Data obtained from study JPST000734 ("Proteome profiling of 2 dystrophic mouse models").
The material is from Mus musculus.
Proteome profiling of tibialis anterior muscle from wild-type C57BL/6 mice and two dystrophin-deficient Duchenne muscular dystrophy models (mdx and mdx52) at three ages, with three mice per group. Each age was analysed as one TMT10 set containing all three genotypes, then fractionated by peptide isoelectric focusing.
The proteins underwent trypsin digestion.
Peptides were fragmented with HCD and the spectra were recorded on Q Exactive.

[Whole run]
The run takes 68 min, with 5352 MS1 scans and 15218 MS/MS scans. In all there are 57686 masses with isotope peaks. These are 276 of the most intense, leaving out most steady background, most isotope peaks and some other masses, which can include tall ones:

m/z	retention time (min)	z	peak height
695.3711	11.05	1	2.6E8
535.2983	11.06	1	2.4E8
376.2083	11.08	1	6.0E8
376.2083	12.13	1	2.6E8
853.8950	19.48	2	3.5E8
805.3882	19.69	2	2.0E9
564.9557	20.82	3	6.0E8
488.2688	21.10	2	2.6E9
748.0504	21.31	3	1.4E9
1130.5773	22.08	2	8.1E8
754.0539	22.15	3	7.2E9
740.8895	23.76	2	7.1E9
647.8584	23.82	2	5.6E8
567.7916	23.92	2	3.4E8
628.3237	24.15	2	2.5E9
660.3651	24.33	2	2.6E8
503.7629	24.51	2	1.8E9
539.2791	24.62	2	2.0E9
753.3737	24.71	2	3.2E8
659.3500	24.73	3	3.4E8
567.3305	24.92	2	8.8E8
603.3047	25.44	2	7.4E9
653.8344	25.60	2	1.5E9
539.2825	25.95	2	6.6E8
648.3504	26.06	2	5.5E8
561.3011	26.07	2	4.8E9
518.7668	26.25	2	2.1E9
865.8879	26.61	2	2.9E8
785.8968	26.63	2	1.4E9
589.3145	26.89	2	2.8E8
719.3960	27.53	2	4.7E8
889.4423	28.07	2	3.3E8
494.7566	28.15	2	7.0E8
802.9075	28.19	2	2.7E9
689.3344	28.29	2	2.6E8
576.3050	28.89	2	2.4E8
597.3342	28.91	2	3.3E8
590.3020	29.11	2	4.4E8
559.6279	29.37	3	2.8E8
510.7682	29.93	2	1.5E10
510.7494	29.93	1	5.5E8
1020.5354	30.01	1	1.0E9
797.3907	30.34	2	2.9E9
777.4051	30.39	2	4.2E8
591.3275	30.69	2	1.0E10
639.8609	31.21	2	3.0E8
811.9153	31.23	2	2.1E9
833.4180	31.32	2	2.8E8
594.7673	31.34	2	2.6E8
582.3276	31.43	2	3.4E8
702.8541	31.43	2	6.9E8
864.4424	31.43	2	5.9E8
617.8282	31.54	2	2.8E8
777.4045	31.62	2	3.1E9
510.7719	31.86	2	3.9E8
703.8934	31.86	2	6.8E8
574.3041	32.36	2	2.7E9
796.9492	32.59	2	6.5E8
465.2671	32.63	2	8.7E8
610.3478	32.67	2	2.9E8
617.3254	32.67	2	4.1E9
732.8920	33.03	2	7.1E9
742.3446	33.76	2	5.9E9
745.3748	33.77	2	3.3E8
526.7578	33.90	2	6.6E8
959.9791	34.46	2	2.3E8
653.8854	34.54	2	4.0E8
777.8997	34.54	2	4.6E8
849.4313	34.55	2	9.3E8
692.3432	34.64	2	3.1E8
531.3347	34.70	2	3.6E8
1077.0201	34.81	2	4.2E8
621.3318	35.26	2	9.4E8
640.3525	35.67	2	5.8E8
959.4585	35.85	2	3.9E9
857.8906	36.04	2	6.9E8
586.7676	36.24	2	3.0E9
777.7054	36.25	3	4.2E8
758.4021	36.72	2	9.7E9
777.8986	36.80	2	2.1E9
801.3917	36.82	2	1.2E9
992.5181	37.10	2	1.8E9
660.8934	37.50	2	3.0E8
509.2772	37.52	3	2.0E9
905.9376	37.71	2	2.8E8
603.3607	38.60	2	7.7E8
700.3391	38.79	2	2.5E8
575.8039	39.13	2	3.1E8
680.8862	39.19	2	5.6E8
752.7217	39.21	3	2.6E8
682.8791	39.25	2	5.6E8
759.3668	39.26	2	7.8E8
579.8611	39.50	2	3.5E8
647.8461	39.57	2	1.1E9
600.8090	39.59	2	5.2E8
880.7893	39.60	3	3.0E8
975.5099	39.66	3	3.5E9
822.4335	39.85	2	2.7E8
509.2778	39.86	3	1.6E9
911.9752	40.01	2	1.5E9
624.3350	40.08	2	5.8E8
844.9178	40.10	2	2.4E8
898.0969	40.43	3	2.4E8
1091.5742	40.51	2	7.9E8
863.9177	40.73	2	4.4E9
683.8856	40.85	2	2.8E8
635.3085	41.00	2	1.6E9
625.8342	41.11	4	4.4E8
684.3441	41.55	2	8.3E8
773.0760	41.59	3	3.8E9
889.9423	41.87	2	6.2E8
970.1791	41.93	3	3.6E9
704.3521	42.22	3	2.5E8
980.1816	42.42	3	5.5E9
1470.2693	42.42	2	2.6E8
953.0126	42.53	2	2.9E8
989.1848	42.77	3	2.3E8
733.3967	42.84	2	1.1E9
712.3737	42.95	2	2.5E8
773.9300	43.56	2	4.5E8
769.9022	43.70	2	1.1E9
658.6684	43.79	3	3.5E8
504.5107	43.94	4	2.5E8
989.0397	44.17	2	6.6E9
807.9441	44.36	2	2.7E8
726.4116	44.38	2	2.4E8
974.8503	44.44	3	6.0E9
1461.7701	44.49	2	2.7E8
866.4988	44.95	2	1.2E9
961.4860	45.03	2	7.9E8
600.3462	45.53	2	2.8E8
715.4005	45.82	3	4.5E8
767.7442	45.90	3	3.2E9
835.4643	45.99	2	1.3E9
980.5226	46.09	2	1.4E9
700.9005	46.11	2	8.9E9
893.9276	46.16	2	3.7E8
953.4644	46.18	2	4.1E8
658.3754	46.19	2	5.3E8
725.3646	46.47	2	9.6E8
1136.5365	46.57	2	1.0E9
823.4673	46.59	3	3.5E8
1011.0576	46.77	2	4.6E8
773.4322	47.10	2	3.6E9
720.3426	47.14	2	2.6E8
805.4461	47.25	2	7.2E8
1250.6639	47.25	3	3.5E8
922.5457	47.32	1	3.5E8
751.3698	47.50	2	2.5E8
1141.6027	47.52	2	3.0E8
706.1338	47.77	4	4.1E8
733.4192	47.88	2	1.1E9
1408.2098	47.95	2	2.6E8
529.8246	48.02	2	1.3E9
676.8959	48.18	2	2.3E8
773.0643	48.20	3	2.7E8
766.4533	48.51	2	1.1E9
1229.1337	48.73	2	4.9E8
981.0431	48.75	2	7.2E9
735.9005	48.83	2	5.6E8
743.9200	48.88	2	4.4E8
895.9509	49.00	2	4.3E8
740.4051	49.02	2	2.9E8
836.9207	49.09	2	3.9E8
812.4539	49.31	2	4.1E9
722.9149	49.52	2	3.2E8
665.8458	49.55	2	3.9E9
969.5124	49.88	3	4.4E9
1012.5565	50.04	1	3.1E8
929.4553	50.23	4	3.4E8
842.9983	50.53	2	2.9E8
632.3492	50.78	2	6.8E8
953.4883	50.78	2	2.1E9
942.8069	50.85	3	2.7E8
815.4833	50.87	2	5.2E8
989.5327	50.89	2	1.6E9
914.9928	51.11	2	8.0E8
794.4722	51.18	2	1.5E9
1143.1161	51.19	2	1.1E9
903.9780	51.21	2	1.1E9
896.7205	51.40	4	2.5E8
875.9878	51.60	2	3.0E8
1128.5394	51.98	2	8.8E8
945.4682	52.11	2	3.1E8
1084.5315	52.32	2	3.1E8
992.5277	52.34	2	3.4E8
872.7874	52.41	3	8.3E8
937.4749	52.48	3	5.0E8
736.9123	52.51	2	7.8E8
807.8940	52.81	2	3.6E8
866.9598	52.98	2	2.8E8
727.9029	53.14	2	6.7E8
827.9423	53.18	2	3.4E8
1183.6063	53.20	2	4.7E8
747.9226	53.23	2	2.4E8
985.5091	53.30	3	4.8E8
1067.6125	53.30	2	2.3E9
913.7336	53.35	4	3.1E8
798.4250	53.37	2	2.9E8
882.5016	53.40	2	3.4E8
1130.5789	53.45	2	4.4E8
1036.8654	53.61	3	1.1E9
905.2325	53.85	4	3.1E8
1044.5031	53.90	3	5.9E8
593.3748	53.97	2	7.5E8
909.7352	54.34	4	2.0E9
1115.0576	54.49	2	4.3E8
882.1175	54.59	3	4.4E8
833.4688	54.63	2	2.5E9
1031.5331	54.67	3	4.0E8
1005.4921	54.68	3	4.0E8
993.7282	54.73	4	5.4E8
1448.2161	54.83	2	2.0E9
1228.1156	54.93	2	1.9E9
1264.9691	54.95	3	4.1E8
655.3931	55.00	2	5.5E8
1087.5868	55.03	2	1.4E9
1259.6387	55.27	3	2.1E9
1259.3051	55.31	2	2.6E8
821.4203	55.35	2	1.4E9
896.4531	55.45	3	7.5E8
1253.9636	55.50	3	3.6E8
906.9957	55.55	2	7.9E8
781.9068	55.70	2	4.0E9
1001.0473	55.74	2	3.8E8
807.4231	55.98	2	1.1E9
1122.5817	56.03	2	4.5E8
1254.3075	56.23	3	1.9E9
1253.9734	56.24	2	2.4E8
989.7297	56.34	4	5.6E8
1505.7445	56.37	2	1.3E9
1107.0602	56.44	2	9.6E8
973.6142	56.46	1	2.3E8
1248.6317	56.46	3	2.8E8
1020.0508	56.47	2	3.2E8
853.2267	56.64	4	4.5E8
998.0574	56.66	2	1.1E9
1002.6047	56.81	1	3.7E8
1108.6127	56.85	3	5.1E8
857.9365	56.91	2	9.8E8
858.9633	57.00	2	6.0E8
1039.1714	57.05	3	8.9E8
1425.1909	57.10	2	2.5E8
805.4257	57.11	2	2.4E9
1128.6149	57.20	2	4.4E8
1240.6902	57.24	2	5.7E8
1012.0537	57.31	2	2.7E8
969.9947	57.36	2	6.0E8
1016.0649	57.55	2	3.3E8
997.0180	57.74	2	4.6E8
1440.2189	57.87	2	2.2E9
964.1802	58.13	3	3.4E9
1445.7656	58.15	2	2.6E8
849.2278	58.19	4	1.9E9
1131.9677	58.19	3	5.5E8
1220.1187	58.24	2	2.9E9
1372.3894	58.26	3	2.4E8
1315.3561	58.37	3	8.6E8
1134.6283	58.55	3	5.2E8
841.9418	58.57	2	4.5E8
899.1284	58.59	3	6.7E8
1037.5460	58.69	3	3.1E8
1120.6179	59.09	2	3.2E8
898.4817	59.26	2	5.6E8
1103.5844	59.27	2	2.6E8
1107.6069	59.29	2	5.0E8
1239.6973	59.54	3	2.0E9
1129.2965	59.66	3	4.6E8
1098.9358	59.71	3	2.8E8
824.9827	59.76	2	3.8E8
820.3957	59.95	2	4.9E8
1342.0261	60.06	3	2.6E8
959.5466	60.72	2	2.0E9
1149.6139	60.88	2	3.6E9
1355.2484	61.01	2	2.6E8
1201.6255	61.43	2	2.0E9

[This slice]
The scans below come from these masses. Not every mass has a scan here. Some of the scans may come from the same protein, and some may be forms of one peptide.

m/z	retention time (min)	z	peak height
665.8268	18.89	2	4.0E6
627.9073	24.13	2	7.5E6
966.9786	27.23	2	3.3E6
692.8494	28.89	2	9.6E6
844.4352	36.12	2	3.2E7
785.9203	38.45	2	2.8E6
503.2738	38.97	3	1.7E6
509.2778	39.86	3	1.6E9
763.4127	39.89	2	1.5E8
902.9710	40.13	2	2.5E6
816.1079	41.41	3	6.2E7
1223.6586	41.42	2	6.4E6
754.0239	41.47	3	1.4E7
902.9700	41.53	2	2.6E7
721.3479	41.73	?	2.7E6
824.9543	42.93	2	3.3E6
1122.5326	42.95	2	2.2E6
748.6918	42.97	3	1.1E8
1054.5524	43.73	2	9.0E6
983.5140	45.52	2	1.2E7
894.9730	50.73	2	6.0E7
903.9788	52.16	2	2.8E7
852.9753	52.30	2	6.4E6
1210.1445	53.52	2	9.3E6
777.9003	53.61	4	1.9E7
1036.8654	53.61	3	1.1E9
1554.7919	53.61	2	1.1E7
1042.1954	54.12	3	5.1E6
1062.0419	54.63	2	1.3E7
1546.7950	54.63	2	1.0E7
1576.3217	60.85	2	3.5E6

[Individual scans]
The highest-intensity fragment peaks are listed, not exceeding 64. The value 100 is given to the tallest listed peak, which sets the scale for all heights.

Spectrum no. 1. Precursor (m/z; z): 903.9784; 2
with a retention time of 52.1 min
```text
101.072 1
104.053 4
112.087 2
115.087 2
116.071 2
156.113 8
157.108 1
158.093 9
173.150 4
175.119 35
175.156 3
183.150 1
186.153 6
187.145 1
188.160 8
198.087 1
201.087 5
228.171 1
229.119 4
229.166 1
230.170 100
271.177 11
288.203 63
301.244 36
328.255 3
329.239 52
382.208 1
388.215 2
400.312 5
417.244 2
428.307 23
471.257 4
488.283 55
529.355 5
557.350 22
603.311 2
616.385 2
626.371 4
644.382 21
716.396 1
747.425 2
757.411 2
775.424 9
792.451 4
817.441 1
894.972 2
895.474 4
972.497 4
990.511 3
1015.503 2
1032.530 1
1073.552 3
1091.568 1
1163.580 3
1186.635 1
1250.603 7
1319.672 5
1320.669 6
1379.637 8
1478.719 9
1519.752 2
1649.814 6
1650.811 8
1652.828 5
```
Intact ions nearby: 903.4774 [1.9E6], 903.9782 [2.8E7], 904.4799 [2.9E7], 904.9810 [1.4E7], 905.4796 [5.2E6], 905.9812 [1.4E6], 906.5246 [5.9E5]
Best hit: [TMT6plex]-VVESMQSTLDAEIR
How sure: 99%
Source protein: Myosin-4 (Myh4, Q5SX39) (or a close relative)
Fragment assignments: Imm-Q = 101.072, Imm-M = 104.053, Imm-R-NH3 = 112.087, y1-H2O = 157.108, y1-NH3 = 158.093, y1 = 175.119, internal-AE = 201.087, internal-VE = 229.119, tag ion = 230.170, y2-NH3 = 271.177, y2 = 288.203, a1 = 301.244, b1 = 329.239, a2 = 400.312, y3 = 417.244, b2 = 428.307, y4-NH3 = 471.257, y4 = 488.283, a3 = 529.355, b3 = 557.350, y5 = 603.311, a4 = 616.385, b4-H2O = 626.371, b4 = 644.382, y6 = 716.396, a5 = 747.425, b5-H2O = 757.411, b5 = 775.424, y7 = 817.441, parent-H2O++ = 894.972, parent-NH3++ = 895.474, b7-H2O = 972.497, b7 = 990.511, y9-NH3 = 1015.503, y9 = 1032.530, b8-H2O = 1073.552, b8 = 1091.568, y10 = 1163.580, b9-H2O = 1186.635, y11 = 1250.603, b10 = 1319.672, b10 isotope = 1320.669, y12 = 1379.637, y13 = 1478.719, b12 = 1519.752

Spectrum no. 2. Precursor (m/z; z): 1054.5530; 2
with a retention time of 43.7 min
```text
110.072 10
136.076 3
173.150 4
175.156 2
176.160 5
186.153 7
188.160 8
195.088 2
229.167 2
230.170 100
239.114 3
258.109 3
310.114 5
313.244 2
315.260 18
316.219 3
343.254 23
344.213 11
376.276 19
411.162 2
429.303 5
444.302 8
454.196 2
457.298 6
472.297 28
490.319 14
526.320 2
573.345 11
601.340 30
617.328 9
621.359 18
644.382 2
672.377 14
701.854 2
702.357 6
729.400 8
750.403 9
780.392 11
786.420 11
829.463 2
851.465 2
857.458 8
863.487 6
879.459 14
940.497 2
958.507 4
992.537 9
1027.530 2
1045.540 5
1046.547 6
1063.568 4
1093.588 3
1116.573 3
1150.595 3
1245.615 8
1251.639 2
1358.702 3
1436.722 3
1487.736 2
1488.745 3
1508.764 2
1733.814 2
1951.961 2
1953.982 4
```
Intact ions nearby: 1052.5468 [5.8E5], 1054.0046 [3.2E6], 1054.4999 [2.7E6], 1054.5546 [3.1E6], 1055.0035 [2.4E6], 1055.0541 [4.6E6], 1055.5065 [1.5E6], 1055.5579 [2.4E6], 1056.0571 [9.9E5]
Best hit: [TMT6plex]-LEEAGGATSAQ[Deamidated]IEMNK[TMT6plex]
How sure: 99%
Source protein: Myosin-4 (Myh4, Q5SX39) (or a close relative)
Fragment assignments: tag ion = 230.170, internal-EAG = 258.109, a1 = 315.260, b1 = 343.254, y1 = 376.276, a2 = 444.302, b2 = 472.297, y2 = 490.319, a3 = 573.345, b3 = 601.340, y9-H2O++ = 617.328, y3 = 621.359, a4 = 644.382, b4 = 672.377, b5 = 729.400, y4 = 750.403, b6 = 786.420, a7 = 829.463, b7 = 857.458, y5 = 863.487, b8-H2O = 940.497, b8 = 958.507, y6 = 992.537, b9-H2O = 1027.530, b9 = 1045.540, y7-NH3 = 1046.547, y7 = 1063.568, b10 = 1116.573, y8 = 1150.595, b11 = 1245.615, y9 = 1251.639, b12 = 1358.702, y12 = 1436.722, b13 = 1487.736, b13 isotope = 1488.745

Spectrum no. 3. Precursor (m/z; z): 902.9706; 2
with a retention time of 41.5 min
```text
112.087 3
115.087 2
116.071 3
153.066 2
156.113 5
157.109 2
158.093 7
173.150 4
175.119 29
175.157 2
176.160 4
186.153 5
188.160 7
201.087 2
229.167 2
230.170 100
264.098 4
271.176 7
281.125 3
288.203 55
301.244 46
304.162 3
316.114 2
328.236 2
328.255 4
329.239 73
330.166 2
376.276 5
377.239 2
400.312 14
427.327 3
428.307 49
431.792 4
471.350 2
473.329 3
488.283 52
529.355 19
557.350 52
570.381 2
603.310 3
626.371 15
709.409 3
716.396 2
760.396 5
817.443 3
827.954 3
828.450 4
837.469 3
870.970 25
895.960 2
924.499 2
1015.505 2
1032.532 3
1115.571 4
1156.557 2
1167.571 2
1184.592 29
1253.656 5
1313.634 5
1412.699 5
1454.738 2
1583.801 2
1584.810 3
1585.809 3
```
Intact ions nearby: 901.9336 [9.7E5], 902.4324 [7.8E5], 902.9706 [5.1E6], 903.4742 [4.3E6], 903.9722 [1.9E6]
Against scan 1, this peptide measures about 2.02 Da lighter. The peaks in common include scan 1's b3, y1, y2, y4, y5, y6, y7 and y9.
Best hit: [TMT6plex]-VVES[Dehydrated]M[Oxidation]QSTLDAEIR
How sure: 90%
Source protein: Myosin-4 (Myh4, Q5SX39) (or a close relative)
Fragment assignments: Imm-R-NH3 = 112.087, y1-H2O = 157.109, y1-NH3 = 158.093, y1 = 175.119, internal-AE = 201.087, tag ion = 230.170, y2-NH3 = 271.176, y2 = 288.203, a1 = 301.244, internal-DAE = 316.114, b1 = 329.239, internal-TLD = 330.166, a2 = 400.312, b2 = 428.307, y4 = 488.283, a3 = 529.355, b3 = 557.350, y5 = 603.310, b4 = 626.371, b5-CH4SO = 709.409, y6 = 716.396, y7 = 817.443, b6-CH4SO = 837.469, parent-CH4SO++ = 870.970, b7-CH4SO = 924.499, y9-NH3 = 1015.505, y9 = 1032.532, y10-CH4SO = 1115.571, y11-CH4SO = 1184.592, b10-CH4SO = 1253.656, y12-CH4SO = 1313.634, y13-CH4SO = 1412.699

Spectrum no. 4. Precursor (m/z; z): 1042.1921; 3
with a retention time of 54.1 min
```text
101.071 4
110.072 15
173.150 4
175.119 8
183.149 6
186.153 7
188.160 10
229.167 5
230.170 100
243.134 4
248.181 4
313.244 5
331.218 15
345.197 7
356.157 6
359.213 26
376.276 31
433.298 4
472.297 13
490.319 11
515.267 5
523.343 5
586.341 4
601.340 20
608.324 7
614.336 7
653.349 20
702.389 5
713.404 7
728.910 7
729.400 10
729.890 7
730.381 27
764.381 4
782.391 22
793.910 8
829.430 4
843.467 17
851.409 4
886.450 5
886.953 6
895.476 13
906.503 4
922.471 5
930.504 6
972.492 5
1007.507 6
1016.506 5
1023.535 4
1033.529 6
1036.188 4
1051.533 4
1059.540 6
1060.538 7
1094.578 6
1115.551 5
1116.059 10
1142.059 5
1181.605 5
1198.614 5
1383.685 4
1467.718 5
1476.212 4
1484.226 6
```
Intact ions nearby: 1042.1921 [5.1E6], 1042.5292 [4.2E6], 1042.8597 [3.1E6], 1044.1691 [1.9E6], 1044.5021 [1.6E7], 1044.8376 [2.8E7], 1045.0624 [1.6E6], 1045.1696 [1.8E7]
Best hit: [TMT6plex]-ELEEISERLEEAGGATSAQIEM[Dioxidation]NK[TMT6plex]
How sure: 90%
Source protein: Myosin-4 (Myh4, Q5SX39) (or a close relative)
Fragment assignments: Imm-Q = 101.071, tag ion = 230.170, internal-LE = 243.134, a1 = 331.218, b1 = 359.213, y1 = 376.276, b2 = 472.297, y2 = 490.319, b3 = 601.340, b8++ = 608.324, y3 = 653.349, a4 = 702.389, b4 = 730.381, y4-H2O = 764.381, y4 = 782.391, b11++ = 793.910, b12++ = 829.430, b5 = 843.467, b14++ = 886.450, b14++ isotope = 886.953, y5 = 895.476, b6 = 930.504, b16++ = 972.492, y6 = 1023.535, y17++ = 1033.529, parent-H2O+++ = 1036.188, b18++ = 1051.533, b7 = 1059.540, b7 isotope = 1060.538, y7 = 1094.578, b19++ = 1115.551, b19++ isotope = 1116.059, y8 = 1181.605, b8-NH3 = 1198.614, y23++ = 1383.685

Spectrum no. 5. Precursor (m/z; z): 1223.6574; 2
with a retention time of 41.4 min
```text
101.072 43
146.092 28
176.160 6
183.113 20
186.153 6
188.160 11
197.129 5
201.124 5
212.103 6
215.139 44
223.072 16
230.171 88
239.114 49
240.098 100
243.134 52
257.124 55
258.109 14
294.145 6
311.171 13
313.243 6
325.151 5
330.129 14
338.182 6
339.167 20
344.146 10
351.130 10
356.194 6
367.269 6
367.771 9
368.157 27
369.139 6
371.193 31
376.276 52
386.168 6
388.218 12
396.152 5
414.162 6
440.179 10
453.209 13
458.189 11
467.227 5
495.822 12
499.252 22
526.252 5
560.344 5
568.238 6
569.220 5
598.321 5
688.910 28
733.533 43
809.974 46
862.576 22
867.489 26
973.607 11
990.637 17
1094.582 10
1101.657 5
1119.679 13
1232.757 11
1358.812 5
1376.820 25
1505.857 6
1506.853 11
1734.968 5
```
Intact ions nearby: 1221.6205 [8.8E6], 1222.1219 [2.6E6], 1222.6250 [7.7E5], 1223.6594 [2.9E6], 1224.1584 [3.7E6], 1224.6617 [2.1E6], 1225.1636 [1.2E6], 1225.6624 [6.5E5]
Best hit: LEQQVDDLEGSLEQEK[TMT6plex]K[TMT6plex]
How sure: 99%
Source protein: Myosin-4 (Myh4, Q5SX39) (or a close relative)
Fragment assignments: Imm-Q = 101.072, a2 = 215.139, tag ion = 230.171, b2 = 243.134, internal-VDD = 330.129, internal-DDL = 344.146, internal-QQV = 356.194, internal-EQQ-H2O = 368.157, b3 = 371.193, y1 = 376.276, internal-EQQ = 386.168, internal-QVDD = 458.189, b4 = 499.252, b5 = 598.321, y8++ = 688.910, y2 = 733.533, y10++ = 809.974, y3 = 862.576, y11++ = 867.489, y4-NH3 = 973.607, y4 = 990.637, y5 = 1119.679, y6 = 1232.757, y8-H2O = 1358.812, y8 = 1376.820, y9 = 1505.857, y9 isotope = 1506.853

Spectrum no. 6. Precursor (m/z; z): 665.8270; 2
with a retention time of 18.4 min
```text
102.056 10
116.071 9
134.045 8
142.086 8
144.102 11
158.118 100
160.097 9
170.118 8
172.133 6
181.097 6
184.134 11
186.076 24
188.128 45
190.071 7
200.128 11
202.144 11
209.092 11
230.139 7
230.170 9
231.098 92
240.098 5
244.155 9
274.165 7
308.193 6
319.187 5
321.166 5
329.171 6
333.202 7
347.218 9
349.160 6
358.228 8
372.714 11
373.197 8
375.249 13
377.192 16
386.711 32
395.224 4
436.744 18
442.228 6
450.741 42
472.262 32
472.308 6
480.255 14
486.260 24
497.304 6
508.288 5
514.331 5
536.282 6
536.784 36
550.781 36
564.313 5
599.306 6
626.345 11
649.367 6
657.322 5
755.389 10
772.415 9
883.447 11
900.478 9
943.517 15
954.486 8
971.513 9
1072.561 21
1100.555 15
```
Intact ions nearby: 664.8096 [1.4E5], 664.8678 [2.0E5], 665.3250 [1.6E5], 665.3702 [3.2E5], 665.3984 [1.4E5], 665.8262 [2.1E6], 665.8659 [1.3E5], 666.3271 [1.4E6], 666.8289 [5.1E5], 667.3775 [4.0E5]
Best hit: [TMT6plex]-QREEQAEPD
How sure: 99%
Source protein: Myosin-4 (Myh4, Q5SX39) (or a close relative)
Fragment assignments: Imm-E = 102.056, y1 = 134.045, tag ion = 230.170, y2 = 231.098, b1 = 358.228, b4++ = 386.711, b5-NH3++ = 442.228, b5++ = 450.741, b6++ = 486.260, b2-NH3 = 497.304, b2 = 514.331, b7++ = 550.781, b8++ = 599.306, b3-NH3 = 626.345, b4-NH3 = 755.389, b4 = 772.415, b5-NH3 = 883.447, b5 = 900.478, a6 = 943.517, b6-NH3 = 954.486, b6 = 971.513, a7 = 1072.561, b7 = 1100.555

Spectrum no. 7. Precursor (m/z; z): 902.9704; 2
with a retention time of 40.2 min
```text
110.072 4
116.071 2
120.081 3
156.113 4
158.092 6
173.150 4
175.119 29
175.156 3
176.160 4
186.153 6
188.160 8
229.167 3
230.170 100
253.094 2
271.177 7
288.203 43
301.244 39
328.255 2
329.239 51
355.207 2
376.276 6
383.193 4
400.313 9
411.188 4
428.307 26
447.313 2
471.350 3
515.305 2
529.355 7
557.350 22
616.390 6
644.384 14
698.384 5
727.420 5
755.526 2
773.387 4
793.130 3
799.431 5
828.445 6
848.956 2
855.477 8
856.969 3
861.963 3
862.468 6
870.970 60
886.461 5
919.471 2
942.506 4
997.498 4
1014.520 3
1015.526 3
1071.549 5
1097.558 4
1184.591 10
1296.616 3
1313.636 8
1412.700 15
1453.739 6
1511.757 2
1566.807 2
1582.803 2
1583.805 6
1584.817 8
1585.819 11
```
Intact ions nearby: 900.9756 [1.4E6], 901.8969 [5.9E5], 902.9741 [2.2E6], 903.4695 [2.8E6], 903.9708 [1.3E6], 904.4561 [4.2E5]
Same precursor as scan 3. A modification may sit on another residue here, which would move the fragments between the two sites. Shared peaks include that scan's b1, b2, b3, y1 and y2.
Best hit: [TMT6plex]-VVESM[Oxidation]QSTLD[Dehydrated]AEIR
How sure: 75%
Could also be: [TMT6plex]-VVESM[Oxidation]QSTLDAE[Dehydrated]IR [10%]
Source protein: Myosin-4 (Myh4, Q5SX39) (or a close relative)
Fragment assignments (top candidate): y1-NH3 = 158.092, y1 = 175.119, tag ion = 230.170, y2-NH3 = 271.177, y2 = 288.203, a1 = 301.244, b1 = 329.239, internal-TLD[Dehydrated]A = 383.193, a2 = 400.313, internal-LD[Dehydrated]AE = 411.188, b2 = 428.307, a3 = 529.355, b3 = 557.350, a4 = 616.390, b4 = 644.384, y6 = 698.384, b5-CH4SO = 727.420, y7 = 799.431, b6-CH4SO = 855.477, parent-CH4SO++ = 870.970, y8 = 886.461, b6 = 919.471, b7-CH4SO = 942.506, y9-NH3 = 997.498, y9 = 1014.520, y9 isotope = 1015.526, y10-CH4SO = 1097.558, y11-CH4SO = 1184.591, y12-CH4SO = 1313.636, y13-CH4SO = 1412.700, b12-CH4SO = 1453.739

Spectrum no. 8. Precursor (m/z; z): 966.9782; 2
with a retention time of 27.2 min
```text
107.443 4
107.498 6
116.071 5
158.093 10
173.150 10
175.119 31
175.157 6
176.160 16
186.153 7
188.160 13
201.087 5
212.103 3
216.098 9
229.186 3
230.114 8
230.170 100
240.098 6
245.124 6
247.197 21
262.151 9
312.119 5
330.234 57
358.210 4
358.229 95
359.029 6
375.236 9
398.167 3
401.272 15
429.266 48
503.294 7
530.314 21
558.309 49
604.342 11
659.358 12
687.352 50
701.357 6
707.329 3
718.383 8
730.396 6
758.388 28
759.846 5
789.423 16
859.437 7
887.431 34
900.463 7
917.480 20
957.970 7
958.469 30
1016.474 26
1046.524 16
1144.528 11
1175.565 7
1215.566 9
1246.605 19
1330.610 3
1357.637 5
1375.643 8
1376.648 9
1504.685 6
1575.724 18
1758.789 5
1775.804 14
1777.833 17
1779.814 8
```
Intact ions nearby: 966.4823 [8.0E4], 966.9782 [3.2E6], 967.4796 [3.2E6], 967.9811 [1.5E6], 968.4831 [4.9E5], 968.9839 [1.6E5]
Best hit: [TMT6plex]-QAEEAEEQANTQLSR
How sure: 99%
Source protein: a variant or close relative of Myosin-4 (Myh4, Q5SX39)
Fragment assignments: y1-NH3 = 158.093, y1 = 175.119, internal-AE = 201.087, internal-TQ-H2O = 212.103, internal-NT = 216.098, internal-TQ = 230.114, tag ion = 230.170, y2-NH3 = 245.124, y2 = 262.151, a1 = 330.234, y3-NH3 = 358.210, b1 = 358.229, y3 = 375.236, a2 = 401.272, b2 = 429.266, y4 = 503.294, a3 = 530.314, b3 = 558.309, y5 = 604.342, a4 = 659.358, b4 = 687.352, y6-NH3 = 701.357, y6 = 718.383, a5 = 730.396, b5 = 758.388, y7 = 789.423, a6 = 859.437, b6 = 887.431, y8 = 917.480, parent-H2O++ = 957.970, parent-NH3++ = 958.469, b7 = 1016.474, y9 = 1046.524, b8 = 1144.528, y10 = 1175.565, b9 = 1215.566, y11 = 1246.605, y12-H2O = 1357.637, y12 = 1375.643, y12 isotope = 1376.648, y13 = 1504.685, y14 = 1575.724

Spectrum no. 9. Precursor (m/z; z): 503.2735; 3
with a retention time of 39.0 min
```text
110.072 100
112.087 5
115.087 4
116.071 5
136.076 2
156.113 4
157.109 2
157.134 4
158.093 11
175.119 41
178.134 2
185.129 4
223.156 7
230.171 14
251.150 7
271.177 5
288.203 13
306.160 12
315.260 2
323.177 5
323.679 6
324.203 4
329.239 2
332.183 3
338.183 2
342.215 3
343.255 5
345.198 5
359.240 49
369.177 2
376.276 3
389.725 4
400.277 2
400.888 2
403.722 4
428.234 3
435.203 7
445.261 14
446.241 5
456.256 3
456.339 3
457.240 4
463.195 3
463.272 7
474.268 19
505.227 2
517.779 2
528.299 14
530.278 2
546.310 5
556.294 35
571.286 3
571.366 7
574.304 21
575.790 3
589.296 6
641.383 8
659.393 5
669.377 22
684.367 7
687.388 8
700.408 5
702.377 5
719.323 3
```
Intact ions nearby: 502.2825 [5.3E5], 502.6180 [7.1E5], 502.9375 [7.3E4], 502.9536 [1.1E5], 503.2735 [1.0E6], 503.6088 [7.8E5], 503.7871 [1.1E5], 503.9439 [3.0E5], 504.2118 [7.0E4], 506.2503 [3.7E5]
Best hit: no confident match

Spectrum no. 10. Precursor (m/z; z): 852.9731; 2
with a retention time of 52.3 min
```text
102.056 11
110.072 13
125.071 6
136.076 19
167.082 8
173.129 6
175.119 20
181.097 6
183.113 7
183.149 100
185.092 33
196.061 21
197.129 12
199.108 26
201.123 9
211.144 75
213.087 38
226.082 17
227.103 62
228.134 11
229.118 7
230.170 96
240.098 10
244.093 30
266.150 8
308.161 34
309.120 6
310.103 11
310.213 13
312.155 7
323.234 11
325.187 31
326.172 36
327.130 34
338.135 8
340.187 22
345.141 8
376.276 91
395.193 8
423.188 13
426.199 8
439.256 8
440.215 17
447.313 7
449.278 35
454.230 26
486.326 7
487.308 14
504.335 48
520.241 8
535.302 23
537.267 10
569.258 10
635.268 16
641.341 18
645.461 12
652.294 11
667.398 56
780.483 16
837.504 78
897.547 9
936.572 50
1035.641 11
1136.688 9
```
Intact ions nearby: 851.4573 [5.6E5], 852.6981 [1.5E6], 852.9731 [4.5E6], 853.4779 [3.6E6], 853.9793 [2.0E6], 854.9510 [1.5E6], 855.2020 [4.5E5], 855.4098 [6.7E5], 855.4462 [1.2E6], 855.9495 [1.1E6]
Best hit: DPLNETVVGLYQK[TMT6plex]
How sure: 99%
Source protein: Myosin-4 (Myh4, Q5SX39) (or a close relative)
Fragment assignments: Imm-E = 102.056, Imm-Y = 136.076, a2 = 185.092, b2 = 213.087, tag ion = 230.170, b3-H2O = 308.161, internal-PLN = 325.187, b3 = 326.172, internal-NET-H2O = 327.130, internal-NET = 345.141, y1 = 376.276, b4-NH3 = 423.188, b4 = 440.215, internal-PLNE = 454.230, y2-H2O = 486.326, y2-NH3 = 487.308, y2 = 504.335, b5 = 569.258, b6-H2O = 652.294, y3 = 667.398, y4 = 780.483, y5 = 837.504, y6 = 936.572, y7 = 1035.641, y8 = 1136.688

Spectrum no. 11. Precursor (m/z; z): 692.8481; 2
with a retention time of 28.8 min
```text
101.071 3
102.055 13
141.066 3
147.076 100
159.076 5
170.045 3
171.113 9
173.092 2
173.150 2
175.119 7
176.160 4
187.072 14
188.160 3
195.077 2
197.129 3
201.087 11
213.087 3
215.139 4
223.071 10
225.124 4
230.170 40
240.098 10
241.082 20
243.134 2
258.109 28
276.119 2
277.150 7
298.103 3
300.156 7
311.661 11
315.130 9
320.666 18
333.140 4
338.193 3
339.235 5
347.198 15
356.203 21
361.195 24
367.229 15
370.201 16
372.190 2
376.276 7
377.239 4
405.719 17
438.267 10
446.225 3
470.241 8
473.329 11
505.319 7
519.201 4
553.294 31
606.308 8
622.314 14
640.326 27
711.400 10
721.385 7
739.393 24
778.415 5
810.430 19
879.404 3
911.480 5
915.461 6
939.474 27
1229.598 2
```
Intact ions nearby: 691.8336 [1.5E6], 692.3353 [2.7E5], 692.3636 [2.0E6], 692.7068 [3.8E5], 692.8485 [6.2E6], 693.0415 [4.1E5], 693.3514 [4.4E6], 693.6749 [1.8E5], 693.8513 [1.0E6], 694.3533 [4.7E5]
Best hit: [TMT6plex]-HADSVAELGEQ
How sure: 99%
Source protein: Myosin-4 (Myh4, Q5SX39) (or a close relative)
Fragment assignments: Imm-Q = 101.071, Imm-E = 102.055, y1 = 147.076, internal-AD-CO = 159.076, internal-VA = 171.113, internal-AE-CO = 173.092, internal-AD = 187.072, internal-AE = 201.087, internal-EL-CO = 215.139, internal-EL-H2O = 225.124, tag ion = 230.170, internal-EL = 243.134, y2-H2O = 258.109, y2 = 276.119, internal-VAE = 300.156, y3-H2O = 315.130, y3 = 333.140, a1 = 339.235, b5-H2O++ = 361.195, b1 = 367.229, b5++ = 370.201, b6++ = 405.719, b2 = 438.267, y4 = 446.225, b7++ = 470.241, b3 = 553.294, b4-H2O = 622.314, b4 = 640.326, a5 = 711.400, b5-H2O = 721.385, b5 = 739.393, b6 = 810.430, a7 = 911.480, b7 = 939.474

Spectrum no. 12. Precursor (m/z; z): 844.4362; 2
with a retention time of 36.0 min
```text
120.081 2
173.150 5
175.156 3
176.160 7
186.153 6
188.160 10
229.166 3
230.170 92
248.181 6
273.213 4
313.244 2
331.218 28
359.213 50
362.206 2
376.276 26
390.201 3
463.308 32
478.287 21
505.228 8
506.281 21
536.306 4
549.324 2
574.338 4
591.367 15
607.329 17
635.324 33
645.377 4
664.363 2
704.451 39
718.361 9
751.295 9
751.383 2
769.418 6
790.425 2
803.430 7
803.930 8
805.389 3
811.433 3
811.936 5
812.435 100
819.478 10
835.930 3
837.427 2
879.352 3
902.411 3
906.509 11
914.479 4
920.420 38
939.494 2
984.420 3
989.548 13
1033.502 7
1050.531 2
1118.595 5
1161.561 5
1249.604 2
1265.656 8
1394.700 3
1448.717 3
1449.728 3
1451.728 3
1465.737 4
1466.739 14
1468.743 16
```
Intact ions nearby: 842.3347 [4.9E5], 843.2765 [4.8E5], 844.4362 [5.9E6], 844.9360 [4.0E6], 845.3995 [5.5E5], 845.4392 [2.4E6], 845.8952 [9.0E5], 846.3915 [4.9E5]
Best hit: [TMT6plex]-EFEM[Oxidation]SN[Deamidated]LQSK[TMT6plex]
How sure: 99%
Source protein: Myosin-4 (Myh4, Q5SX39) (or a close relative)
Fragment assignments: Imm-F = 120.081, tag ion = 230.170, a1 = 331.218, b1 = 359.213, y1 = 376.276, y2 = 463.308, a2 = 478.287, b2 = 506.281, y3-NH3 = 574.338, y3 = 591.367, a3 = 607.329, b3 = 635.324, y4 = 704.451, b4-CH4SO = 718.361, b5-CH4SO = 805.389, parent-CH4SO++ = 812.435, y5 = 819.478, y6 = 906.509, b6-CH4SO = 920.420, b6 = 984.420, y7-CH4SO = 989.548, b7-CH4SO = 1033.502, y8-CH4SO = 1118.595, b8-CH4SO = 1161.561, y9-CH4SO = 1265.656

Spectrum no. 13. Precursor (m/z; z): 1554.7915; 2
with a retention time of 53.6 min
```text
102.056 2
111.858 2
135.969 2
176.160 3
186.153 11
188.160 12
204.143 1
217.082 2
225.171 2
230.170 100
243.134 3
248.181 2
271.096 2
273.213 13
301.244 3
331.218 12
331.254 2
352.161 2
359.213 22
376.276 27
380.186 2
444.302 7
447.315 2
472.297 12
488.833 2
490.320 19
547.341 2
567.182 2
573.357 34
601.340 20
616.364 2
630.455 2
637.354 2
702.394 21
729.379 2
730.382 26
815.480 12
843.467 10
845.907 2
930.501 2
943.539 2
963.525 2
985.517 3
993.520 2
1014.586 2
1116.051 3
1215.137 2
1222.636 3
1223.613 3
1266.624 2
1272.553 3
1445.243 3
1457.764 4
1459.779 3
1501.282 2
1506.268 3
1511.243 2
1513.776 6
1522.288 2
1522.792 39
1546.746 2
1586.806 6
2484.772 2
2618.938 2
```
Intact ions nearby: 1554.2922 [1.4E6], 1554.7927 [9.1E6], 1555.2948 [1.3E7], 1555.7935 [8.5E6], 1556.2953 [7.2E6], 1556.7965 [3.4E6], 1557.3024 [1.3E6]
Compared with scan 4, this peptide measures about 15.99 Da lighter. The peaks in common include that scan's b1, b2, b3, b4, b5, b6, y1 and y2. Moved by the same mass: scan 4's y3 to 637.354.
Best hit: [TMT6plex]-ELEEISERLEEAGGATSAQIEM[Oxidation]NK[TMT6plex]
How sure: 90%
Source protein: Myosin-4 (Myh4, Q5SX39) (or a close relative)
Fragment assignments: Imm-E = 102.056, internal-SE = 217.082, tag ion = 230.170, internal-LE = 243.134, a1 = 331.218, b1 = 359.213, y1 = 376.276, a2 = 444.302, b2 = 472.297, y2 = 490.320, y3-CH4SO = 573.357, b3 = 601.340, y3 = 637.354, y4-CH4SO = 702.394, b4 = 730.382, y5-CH4SO = 815.480, b5 = 843.467, b6 = 930.501, y6-CH4SO = 943.539, b10 = 1457.764, parent-CH4SO++ = 1522.792, b11 = 1586.806

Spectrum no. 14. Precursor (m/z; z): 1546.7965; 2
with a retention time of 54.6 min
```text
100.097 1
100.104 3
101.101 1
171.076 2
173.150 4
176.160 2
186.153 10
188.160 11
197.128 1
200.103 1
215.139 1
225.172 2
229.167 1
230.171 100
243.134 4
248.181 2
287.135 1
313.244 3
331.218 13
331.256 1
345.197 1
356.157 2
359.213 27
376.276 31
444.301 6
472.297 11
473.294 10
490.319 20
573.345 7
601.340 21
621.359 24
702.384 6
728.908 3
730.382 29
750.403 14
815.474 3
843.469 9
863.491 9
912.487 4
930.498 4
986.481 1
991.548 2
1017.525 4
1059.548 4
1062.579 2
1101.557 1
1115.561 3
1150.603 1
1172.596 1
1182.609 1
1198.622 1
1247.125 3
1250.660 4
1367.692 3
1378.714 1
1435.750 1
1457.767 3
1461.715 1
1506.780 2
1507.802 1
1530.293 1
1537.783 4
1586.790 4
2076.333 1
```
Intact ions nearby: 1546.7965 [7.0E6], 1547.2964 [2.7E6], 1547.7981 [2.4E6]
Compared with scan 13, this peptide measures about 15.99 Da lighter. The peaks in common include that scan's b2, b3, b4, b5, b6, b10, y1 and y2. Moved by the same mass: that scan's y3 to 621.359.
Best hit: [TMT6plex]-ELEEISERLEEAGGATSAQIEMNK[TMT6plex]
How sure: 99%
Source protein: Myosin-4 (Myh4, Q5SX39) (or a close relative)
Fragment assignments: internal-AQ = 200.103, internal-LE-CO = 215.139, tag ion = 230.171, internal-LE = 243.134, internal-SAQ = 287.135, a1 = 331.218, b1 = 359.213, y1 = 376.276, a2 = 444.301, b2 = 472.297, y2-NH3 = 473.294, y2 = 490.319, a3 = 573.345, b3 = 601.340, y3 = 621.359, a4 = 702.384, b4 = 730.382, y4 = 750.403, a5 = 815.474, b5 = 843.469, y5 = 863.491, b6-H2O = 912.487, b6 = 930.498, y6 = 991.548, y17++ = 1017.525, b7 = 1059.548, y7 = 1062.579, b19++ = 1115.561, b8-NH3 = 1198.622, y9 = 1250.660, y23++ = 1367.692, y11 = 1378.714, y12 = 1435.750, b10 = 1457.767, y13 = 1506.780, parent-H2O++ = 1537.783

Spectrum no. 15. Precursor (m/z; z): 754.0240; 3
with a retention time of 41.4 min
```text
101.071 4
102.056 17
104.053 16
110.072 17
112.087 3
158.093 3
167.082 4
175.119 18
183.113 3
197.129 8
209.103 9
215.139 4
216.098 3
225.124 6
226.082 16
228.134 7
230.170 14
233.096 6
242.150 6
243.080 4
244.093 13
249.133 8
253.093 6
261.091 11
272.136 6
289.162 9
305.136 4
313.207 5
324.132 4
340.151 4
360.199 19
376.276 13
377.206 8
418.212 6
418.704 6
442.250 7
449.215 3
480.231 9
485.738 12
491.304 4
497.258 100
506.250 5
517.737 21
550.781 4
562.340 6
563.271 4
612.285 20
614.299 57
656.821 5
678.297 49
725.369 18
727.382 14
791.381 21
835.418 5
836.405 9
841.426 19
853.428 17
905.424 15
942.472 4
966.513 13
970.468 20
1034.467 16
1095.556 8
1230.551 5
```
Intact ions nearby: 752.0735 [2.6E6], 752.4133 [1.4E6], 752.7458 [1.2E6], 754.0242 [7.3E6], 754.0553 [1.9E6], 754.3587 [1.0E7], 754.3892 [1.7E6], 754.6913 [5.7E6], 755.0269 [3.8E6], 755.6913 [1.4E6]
Best hit: [TMT6plex]-M[Oxidation]EGDLNEMEIQLN[Deamidated]HANR
How sure: 99%
Source protein: Myosin-4 (Myh4, Q5SX39) (or a close relative)
Fragment assignments: Imm-Q = 101.071, Imm-E = 102.056, Imm-M = 104.053, Imm-H = 110.072, Imm-R-NH3 = 112.087, y1-NH3 = 158.093, y1 = 175.119, internal-HA = 209.103, internal-NE-CO = 216.098, internal-NE-H2O = 226.082, internal-LN = 228.134, tag ion = 230.170, internal-EM-CO = 233.096, internal-IQ = 242.150, internal-EM-H2O = 243.080, internal-NE = 244.093, y4++ = 249.133, internal-N[Deamidated]H = 253.093, internal-EM = 261.091, y2-NH3 = 272.136, y2 = 289.162, internal-N[Deamidated]HA = 324.132, y3 = 360.199, b1 = 377.206, y7-NH3++ = 418.704, b2-CH4SO = 442.250, y4-NH3 = 480.231, y4 = 497.258, b2 = 506.250, b3 = 563.271, y5 = 612.285, b4-CH4SO = 614.299, b4 = 678.297, y6 = 725.369, b5-CH4SO = 727.382, b5 = 791.381, y7-NH3 = 836.405, b6-CH4SO = 841.426, y7 = 853.428, b6 = 905.424, y8 = 966.513, b7-CH4SO = 970.468, b7 = 1034.467, y9 = 1095.556, b9-CH4SO = 1230.551

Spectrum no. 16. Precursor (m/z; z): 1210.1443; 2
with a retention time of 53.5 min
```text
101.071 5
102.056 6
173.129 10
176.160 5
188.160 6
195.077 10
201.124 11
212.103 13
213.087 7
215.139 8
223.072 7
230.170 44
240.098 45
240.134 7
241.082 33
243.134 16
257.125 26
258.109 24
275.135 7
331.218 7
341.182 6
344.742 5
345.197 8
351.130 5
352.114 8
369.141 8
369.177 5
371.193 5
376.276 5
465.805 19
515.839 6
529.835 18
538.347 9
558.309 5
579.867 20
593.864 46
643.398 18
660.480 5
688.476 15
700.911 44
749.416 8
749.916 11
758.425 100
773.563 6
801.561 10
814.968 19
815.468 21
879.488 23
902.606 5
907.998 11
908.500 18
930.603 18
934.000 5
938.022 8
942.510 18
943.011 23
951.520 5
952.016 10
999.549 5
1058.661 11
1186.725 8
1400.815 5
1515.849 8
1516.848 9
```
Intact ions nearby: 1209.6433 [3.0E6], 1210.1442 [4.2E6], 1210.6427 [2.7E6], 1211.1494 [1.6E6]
Best hit: [TMT6plex]-TK[TMT6plex]LEQQVDDLEGSLEQE
How sure: 90%
Source protein: Myosin-4 (Myh4, Q5SX39) (or a close relative)
Fragment assignments: Imm-Q = 101.071, Imm-E = 102.056, internal-SL-CO = 173.129, internal-SL = 201.124, internal-LE-CO = 215.139, tag ion = 230.170, internal-LE = 243.134, internal-QQ = 257.125, y2-H2O = 258.109, b1 = 331.218, internal-LEQ = 371.193, a2 = 660.480, b2 = 688.476, b8++ = 700.911, b9-H2O++ = 749.416, b9-NH3++ = 749.916, b9++ = 758.425, a3 = 773.563, b3 = 801.561, b10++ = 814.968, b10++ isotope = 815.468, b11++ = 879.488, a4 = 902.606, b12++ = 907.998, b12++ isotope = 908.500, b4 = 930.603, b13-H2O++ = 942.510, b13-H2O++ isotope = 943.011, b13++ = 951.520, b13++ isotope = 952.016, b14-NH3++ = 999.549, b5 = 1058.661, b6 = 1186.725, b8 = 1400.815, b9 = 1515.849, b9 isotope = 1516.848

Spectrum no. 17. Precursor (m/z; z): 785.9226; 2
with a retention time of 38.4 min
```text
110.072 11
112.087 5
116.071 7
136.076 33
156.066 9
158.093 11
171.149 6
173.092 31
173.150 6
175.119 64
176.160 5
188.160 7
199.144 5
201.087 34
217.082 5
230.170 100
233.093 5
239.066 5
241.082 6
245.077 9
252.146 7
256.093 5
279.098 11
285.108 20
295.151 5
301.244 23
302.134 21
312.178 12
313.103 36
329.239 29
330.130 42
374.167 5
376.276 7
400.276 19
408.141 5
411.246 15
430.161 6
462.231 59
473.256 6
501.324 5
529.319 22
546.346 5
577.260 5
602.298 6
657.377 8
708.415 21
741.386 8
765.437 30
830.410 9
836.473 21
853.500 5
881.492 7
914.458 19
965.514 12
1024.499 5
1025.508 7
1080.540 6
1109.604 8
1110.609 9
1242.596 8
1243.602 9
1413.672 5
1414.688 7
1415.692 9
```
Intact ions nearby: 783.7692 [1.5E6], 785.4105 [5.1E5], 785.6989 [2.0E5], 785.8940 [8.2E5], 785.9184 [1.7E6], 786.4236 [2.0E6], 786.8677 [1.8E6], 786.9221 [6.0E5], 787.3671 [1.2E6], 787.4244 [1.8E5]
Best hit: [TMT6plex]-VAEQE[Dehydrated]LLDASER
How sure: 85%
Source protein: Myosin-4 (Myh4, Q5SX39)
Fragment assignments: Imm-R-NH3 = 112.087, y1-NH3 = 158.093, y1 = 175.119, tag ion = 230.170, a1 = 301.244, b1 = 329.239, y3-NH3 = 374.167, b2 = 400.276, y4 = 462.231, a3 = 501.324, b3 = 529.319, y5 = 577.260, b4 = 657.377, a6 = 853.500, b6 = 881.492, y8 = 914.458, y9-H2O = 1024.499, y9-H2O isotope = 1025.508, b8 = 1109.604, b8 isotope = 1110.609, y11 = 1242.596, y11 isotope = 1243.602

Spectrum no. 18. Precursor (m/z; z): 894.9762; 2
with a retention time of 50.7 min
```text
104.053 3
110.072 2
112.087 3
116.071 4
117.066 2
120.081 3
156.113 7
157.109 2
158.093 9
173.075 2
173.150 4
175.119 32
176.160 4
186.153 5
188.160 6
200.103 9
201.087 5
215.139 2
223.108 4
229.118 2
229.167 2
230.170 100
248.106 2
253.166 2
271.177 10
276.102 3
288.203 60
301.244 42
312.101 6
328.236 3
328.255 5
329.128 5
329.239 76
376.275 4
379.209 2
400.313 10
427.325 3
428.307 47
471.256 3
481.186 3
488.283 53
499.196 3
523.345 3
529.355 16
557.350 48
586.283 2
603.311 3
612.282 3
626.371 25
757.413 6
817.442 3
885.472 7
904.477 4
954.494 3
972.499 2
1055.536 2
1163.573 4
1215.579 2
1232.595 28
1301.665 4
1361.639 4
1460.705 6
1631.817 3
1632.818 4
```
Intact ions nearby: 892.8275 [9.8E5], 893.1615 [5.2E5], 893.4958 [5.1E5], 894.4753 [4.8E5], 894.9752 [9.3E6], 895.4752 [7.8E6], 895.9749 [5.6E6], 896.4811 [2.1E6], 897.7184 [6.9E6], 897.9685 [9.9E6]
Relative to scan 3, the neutral mass is about 15.99 Da lighter. The peaks in common include scan 3's b2, b3, b4, y1, y2, y4, y5 and y7.
Best hit: [TMT6plex]-VVES[Dehydrated]MQSTLDAEIR
How sure: 90%
Source protein: Myosin-4 (Myh4, Q5SX39) (or a close relative)
Fragment assignments: Imm-M = 104.053, Imm-R-NH3 = 112.087, y1-H2O = 157.109, y1-NH3 = 158.093, y1 = 175.119, internal-AE = 201.087, internal-TL = 215.139, internal-VE = 229.118, tag ion = 230.170, y2-NH3 = 271.177, y2 = 288.203, a1 = 301.244, internal-S[Dehydrated]MQ = 329.128, b1 = 329.239, a2 = 400.313, b2 = 428.307, y4-NH3 = 471.256, y4 = 488.283, a3 = 529.355, b3 = 557.350, y5-NH3 = 586.283, y5 = 603.311, b4 = 626.371, b5 = 757.413, y7 = 817.442, b6 = 885.472, y8 = 904.477, b7-H2O = 954.494, b7 = 972.499, b8-H2O = 1055.536, y10 = 1163.573, y11-NH3 = 1215.579, y11 = 1232.595, b10 = 1301.665, y12 = 1361.639, y13 = 1460.705

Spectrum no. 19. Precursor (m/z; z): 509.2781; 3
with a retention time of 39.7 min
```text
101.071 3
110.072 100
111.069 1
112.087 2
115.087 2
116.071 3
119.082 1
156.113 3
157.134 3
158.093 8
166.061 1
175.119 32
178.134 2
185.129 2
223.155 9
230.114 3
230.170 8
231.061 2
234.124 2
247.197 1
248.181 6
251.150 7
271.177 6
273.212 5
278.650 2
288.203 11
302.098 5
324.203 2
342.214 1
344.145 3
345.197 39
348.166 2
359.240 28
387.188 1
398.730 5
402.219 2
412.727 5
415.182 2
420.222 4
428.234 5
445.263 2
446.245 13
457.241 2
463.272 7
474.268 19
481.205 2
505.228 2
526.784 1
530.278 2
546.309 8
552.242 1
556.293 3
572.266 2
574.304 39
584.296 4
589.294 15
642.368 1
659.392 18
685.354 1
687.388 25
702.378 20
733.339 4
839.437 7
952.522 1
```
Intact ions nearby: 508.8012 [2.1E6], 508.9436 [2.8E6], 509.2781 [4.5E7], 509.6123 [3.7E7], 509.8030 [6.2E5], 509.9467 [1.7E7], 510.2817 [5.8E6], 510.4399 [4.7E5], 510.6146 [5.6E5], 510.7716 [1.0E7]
Best hit: [TMT6plex]-DTQLHLDDALR
How sure: 99%
Source protein: Myosin-4 (Myh4, Q5SX39) (or a close relative)
Fragment assignments: Imm-Q = 101.071, Imm-H = 110.072, Imm-R-NH3 = 112.087, internal-AL-CO = 157.134, y1-NH3 = 158.093, y1 = 175.119, internal-AL = 185.129, internal-LH-CO = 223.155, internal-TQ = 230.114, tag ion = 230.170, internal-DD = 231.061, internal-LH = 251.150, y2-NH3 = 271.177, y2 = 288.203, internal-DDA = 302.098, y3-NH3 = 342.214, internal-LDD = 344.145, b1 = 345.197, y3 = 359.240, b5++ = 412.727, internal-LDDA = 415.182, y7++ = 420.222, b2-H2O = 428.234, b2 = 446.245, y4-NH3 = 457.241, y4 = 474.268, internal-HLDD = 481.205, b7++ = 526.784, a3 = 546.309, b3-H2O = 556.293, y5-NH3 = 572.266, b3 = 574.304, b8++ = 584.296, y5 = 589.294, a4 = 659.392, y6-NH3 = 685.354, b4 = 687.388, y6 = 702.378, y7 = 839.437, y8 = 952.522

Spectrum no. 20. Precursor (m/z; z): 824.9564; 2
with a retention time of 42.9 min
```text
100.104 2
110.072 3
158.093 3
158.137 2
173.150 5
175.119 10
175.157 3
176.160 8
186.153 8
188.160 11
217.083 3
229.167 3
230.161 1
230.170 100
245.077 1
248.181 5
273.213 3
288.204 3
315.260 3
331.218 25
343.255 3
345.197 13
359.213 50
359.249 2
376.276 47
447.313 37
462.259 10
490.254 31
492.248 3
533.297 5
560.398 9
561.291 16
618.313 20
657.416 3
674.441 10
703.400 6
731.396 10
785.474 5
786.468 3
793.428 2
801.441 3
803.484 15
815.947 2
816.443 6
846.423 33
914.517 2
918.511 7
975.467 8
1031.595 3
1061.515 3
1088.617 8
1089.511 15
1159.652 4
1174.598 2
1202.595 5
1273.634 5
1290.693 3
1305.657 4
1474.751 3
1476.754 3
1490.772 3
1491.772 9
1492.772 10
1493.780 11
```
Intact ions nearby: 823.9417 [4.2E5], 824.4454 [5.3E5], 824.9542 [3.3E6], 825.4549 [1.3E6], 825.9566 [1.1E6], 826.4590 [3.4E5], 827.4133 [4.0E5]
Best hit: [TMT6plex]-EMAGLDENIAK[TMT6plex]
How sure: 99%
Source protein: Myosin-4 (Myh4, Q5SX39) (or a close relative)
Fragment assignments: internal-DE-CO = 217.083, tag ion = 230.170, internal-DE = 245.077, a1 = 331.218, b1 = 359.213, y1-NH3 = 359.249, y1 = 376.276, y2 = 447.313, a2 = 462.259, b2 = 490.254, a3 = 533.297, y3 = 560.398, b3 = 561.291, b4 = 618.313, y4-NH3 = 657.416, y4 = 674.441, a5 = 703.400, b5 = 731.396, y5-H2O = 785.474, y5 = 803.484, parent-H2O++ = 815.947, parent-NH3++ = 816.443, b6 = 846.423, y6 = 918.511, b7 = 975.467, y7 = 1031.595, a8 = 1061.515, y8 = 1088.617, b8 = 1089.511, y9 = 1159.652, a9 = 1174.598, b9 = 1202.595, b10 = 1273.634, y10 = 1290.693

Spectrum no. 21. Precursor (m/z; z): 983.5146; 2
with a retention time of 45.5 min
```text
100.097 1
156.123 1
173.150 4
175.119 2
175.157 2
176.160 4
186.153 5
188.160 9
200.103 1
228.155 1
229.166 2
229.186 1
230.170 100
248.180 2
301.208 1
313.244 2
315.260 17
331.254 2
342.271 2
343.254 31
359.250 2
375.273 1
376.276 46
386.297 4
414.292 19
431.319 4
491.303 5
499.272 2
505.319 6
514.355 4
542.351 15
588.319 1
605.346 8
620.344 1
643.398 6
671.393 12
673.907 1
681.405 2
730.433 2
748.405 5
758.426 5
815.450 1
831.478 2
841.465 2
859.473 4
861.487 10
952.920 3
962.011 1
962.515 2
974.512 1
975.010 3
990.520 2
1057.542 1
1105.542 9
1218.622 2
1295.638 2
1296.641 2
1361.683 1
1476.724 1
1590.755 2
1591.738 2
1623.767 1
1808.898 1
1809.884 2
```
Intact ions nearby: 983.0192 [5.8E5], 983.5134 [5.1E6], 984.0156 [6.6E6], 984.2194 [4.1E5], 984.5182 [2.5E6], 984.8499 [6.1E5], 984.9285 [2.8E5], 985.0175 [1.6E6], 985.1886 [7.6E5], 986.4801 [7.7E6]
Best hit: [TMT6plex]-LAQESTMDIE[Methyl]NDK[TMT6plex]
How sure: 90%
Source protein: Myosin-4 (Myh4, Q5SX39) (or a close relative)
Fragment assignments: internal-AQ = 200.103, tag ion = 230.170, a1 = 315.260, b1 = 343.254, y1-NH3 = 359.250, y1 = 376.276, a2 = 386.297, b2 = 414.292, y2 = 491.303, a3 = 514.355, b3 = 542.351, y3-NH3 = 588.319, y3 = 605.346, a4 = 643.398, b4 = 671.393, a5 = 730.433, y4 = 748.405, b5 = 758.426, a6 = 831.478, b6-H2O = 841.465, b6 = 859.473, y5 = 861.487, a7 = 962.515, parent-H2O++ = 974.512, parent-NH3++ = 975.010, b7 = 990.520, b8 = 1105.542, b9 = 1218.622, y9 = 1295.638, y9 isotope = 1296.641, b10 = 1361.683, b12 = 1590.755, y12 = 1623.767

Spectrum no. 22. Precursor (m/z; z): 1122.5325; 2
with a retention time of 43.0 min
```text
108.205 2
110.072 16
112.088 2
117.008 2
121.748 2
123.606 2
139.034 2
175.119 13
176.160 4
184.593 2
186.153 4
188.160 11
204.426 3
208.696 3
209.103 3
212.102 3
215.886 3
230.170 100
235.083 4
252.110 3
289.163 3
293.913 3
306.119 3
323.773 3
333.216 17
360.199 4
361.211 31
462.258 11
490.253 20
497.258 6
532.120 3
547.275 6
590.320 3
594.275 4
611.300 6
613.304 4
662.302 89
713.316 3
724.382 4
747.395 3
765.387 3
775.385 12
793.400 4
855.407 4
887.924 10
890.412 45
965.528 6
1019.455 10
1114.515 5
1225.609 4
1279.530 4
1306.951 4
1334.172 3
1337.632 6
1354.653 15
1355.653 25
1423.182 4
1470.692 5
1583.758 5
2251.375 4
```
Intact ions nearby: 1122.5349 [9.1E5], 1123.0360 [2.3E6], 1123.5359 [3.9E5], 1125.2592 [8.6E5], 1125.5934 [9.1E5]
Relative to scan 15, the neutral mass is about 16.00 Da lighter. The peaks in common include that scan's y1, y2, y3 and y4. Moved by the same mass: scan 15's b1 to 361.211, b2 to 490.253, b3 to 547.275, b4 to 662.302, b5 to 775.385.
Best hit: [TMT6plex]-MEGDLN[Deamidated]EMEIQLNHANR
How sure: 99%
Source protein: Myosin-4 (Myh4, Q5SX39) (or a close relative)
Fragment assignments: Imm-H = 110.072, Imm-R-NH3 = 112.088, y1 = 175.119, internal-HA = 209.103, tag ion = 230.170, internal-NH = 252.110, y2 = 289.163, a1 = 333.216, y3 = 360.199, b1 = 361.211, a2 = 462.258, b2 = 490.253, y4 = 497.258, b3 = 547.275, y5-NH3 = 594.275, y5 = 611.300, y10++ = 613.304, b4 = 662.302, y6 = 724.382, a5 = 747.395, b5 = 775.385, b6 = 890.412, y8 = 965.528, b7 = 1019.455, y10 = 1225.609, b9 = 1279.530, y11-NH3 = 1337.632, y11 = 1354.653

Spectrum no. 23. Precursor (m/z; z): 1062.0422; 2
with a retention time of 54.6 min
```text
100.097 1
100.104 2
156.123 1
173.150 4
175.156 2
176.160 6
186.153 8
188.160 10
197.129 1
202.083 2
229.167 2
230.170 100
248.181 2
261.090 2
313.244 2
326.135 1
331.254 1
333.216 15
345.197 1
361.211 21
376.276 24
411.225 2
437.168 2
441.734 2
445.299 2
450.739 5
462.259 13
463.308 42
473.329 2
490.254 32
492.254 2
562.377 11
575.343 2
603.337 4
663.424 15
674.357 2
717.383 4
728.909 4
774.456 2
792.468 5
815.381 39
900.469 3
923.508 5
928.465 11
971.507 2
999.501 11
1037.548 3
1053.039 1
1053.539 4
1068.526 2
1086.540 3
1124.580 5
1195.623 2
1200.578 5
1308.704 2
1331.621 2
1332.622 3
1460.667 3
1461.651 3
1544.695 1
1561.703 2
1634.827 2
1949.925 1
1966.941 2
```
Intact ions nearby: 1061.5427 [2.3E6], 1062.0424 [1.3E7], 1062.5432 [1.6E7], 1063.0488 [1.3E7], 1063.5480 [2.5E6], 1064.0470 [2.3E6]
Best hit: [TMT6plex]-MEID[Dehydrated]DLASNMETVSK[TMT6plex]
How sure: 45%
Could also be: [TMT6plex]-MEIDD[Dehydrated]LASNMETVSK[TMT6plex] [45%]
Source protein: Myosin-4 (Myh4, Q5SX39)
Fragment assignments (top candidate): internal-SN = 202.083, tag ion = 230.170, internal-ME = 261.090, internal-ID[Dehydrated]D = 326.135, a1 = 333.216, b1 = 361.211, y1 = 376.276, y2-H2O = 445.299, a2 = 462.259, y2 = 463.308, b2 = 490.254, y3 = 562.377, a3 = 575.343, b3 = 603.337, y4 = 663.424, y5-H2O = 774.456, y5 = 792.468, b5 = 815.381, a6 = 900.469, y6 = 923.508, b6 = 928.465, a7 = 971.507, b7 = 999.501, y7 = 1037.548, parent-H2O++ = 1053.039, b8-H2O = 1068.526, b8 = 1086.540, y8 = 1124.580, y9 = 1195.623, b9 = 1200.578, y10 = 1308.704, b10 = 1331.621, b10 isotope = 1332.622, b11 = 1460.667, b12-NH3 = 1544.695, b12 = 1561.703

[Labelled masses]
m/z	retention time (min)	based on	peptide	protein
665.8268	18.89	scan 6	[TMT6plex]-QREEQAEPD	Myh4 (or a close relative)
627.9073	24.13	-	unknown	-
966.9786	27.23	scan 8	[TMT6plex]-QAEEAEEQANTQLSR	a variant or close relative of Myh4
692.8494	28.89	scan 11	[TMT6plex]-HADSVAELGEQ	Myh4 (or a close relative)
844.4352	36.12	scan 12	[TMT6plex]-EFEM[Oxidation]SN[Deamidated]LQSK[TMT6plex]	Myh4 (or a close relative)
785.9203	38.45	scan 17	[TMT6plex]-VAEQE[Dehydrated]LLDASER	Myh4
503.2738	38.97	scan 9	unknown	-
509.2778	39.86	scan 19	[TMT6plex]-DTQLHLDDALR	Myh4 (or a close relative)
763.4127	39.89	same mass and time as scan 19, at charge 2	[TMT6plex]-DTQLHLDDALR	Myh4 (or a close relative)
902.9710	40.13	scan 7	[TMT6plex]-VVESM[Oxidation]QSTLD[Dehydrated]AEIR (site uncertain)	Myh4 (or a close relative)
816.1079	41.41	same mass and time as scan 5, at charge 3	LEQQVDDLEGSLEQEK[TMT6plex]K[TMT6plex]	Myh4 (or a close relative)
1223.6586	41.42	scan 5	LEQQVDDLEGSLEQEK[TMT6plex]K[TMT6plex]	Myh4 (or a close relative)
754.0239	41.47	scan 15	[TMT6plex]-M[Oxidation]EGDLNEMEIQLN[Deamidated]HANR	Myh4 (or a close relative)
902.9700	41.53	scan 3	[TMT6plex]-VVES[Dehydrated]M[Oxidation]QSTLDAEIR	Myh4 (or a close relative)
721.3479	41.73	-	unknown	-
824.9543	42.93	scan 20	[TMT6plex]-EMAGLDENIAK[TMT6plex]	Myh4 (or a close relative)
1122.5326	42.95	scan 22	[TMT6plex]-MEGDLN[Deamidated]EMEIQLNHANR	Myh4 (or a close relative)
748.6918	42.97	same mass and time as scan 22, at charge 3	[TMT6plex]-MEGDLN[Deamidated]EMEIQLNHANR	Myh4 (or a close relative)
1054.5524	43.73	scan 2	[TMT6plex]-LEEAGGATSAQ[Deamidated]IEMNK[TMT6plex]	Myh4 (or a close relative)
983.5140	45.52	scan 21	[TMT6plex]-LAQESTMDIE[Methyl]NDK[TMT6plex]	Myh4 (or a close relative)
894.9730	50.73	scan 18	[TMT6plex]-VVES[Dehydrated]MQSTLDAEIR	Myh4 (or a close relative)
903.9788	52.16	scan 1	[TMT6plex]-VVESMQSTLDAEIR	Myh4 (or a close relative)
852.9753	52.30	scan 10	DPLNETVVGLYQK[TMT6plex]	Myh4 (or a close relative)
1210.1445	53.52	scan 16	[TMT6plex]-TK[TMT6plex]LEQQVDDLEGSLEQE	Myh4 (or a close relative)
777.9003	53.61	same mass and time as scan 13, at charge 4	[TMT6plex]-ELEEISERLEEAGGATSAQIEM[Oxidation]NK[TMT6plex]	Myh4 (or a close relative)
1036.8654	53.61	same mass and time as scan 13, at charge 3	[TMT6plex]-ELEEISERLEEAGGATSAQIEM[Oxidation]NK[TMT6plex]	Myh4 (or a close relative)
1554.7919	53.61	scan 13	[TMT6plex]-ELEEISERLEEAGGATSAQIEM[Oxidation]NK[TMT6plex]	Myh4 (or a close relative)
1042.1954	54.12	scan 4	[TMT6plex]-ELEEISERLEEAGGATSAQIEM[Dioxidation]NK[TMT6plex]	Myh4 (or a close relative)
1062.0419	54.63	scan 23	[TMT6plex]-MEID[Dehydrated]DLASNMETVSK[TMT6plex] (site uncertain)	Myh4
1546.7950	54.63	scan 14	[TMT6plex]-ELEEISERLEEAGGATSAQIEMNK[TMT6plex]	Myh4 (or a close relative)
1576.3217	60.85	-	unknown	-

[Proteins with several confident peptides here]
- Scans 1, 2, 3, 4, 5, 6, 7, 8, 10, 11, 12, 13, 14, 15, 16, 17, 18, 19, 20, 21, 22 and 23: 16 peptides of Myosin-4 (Myh4, Q5SX39) or of its close relatives.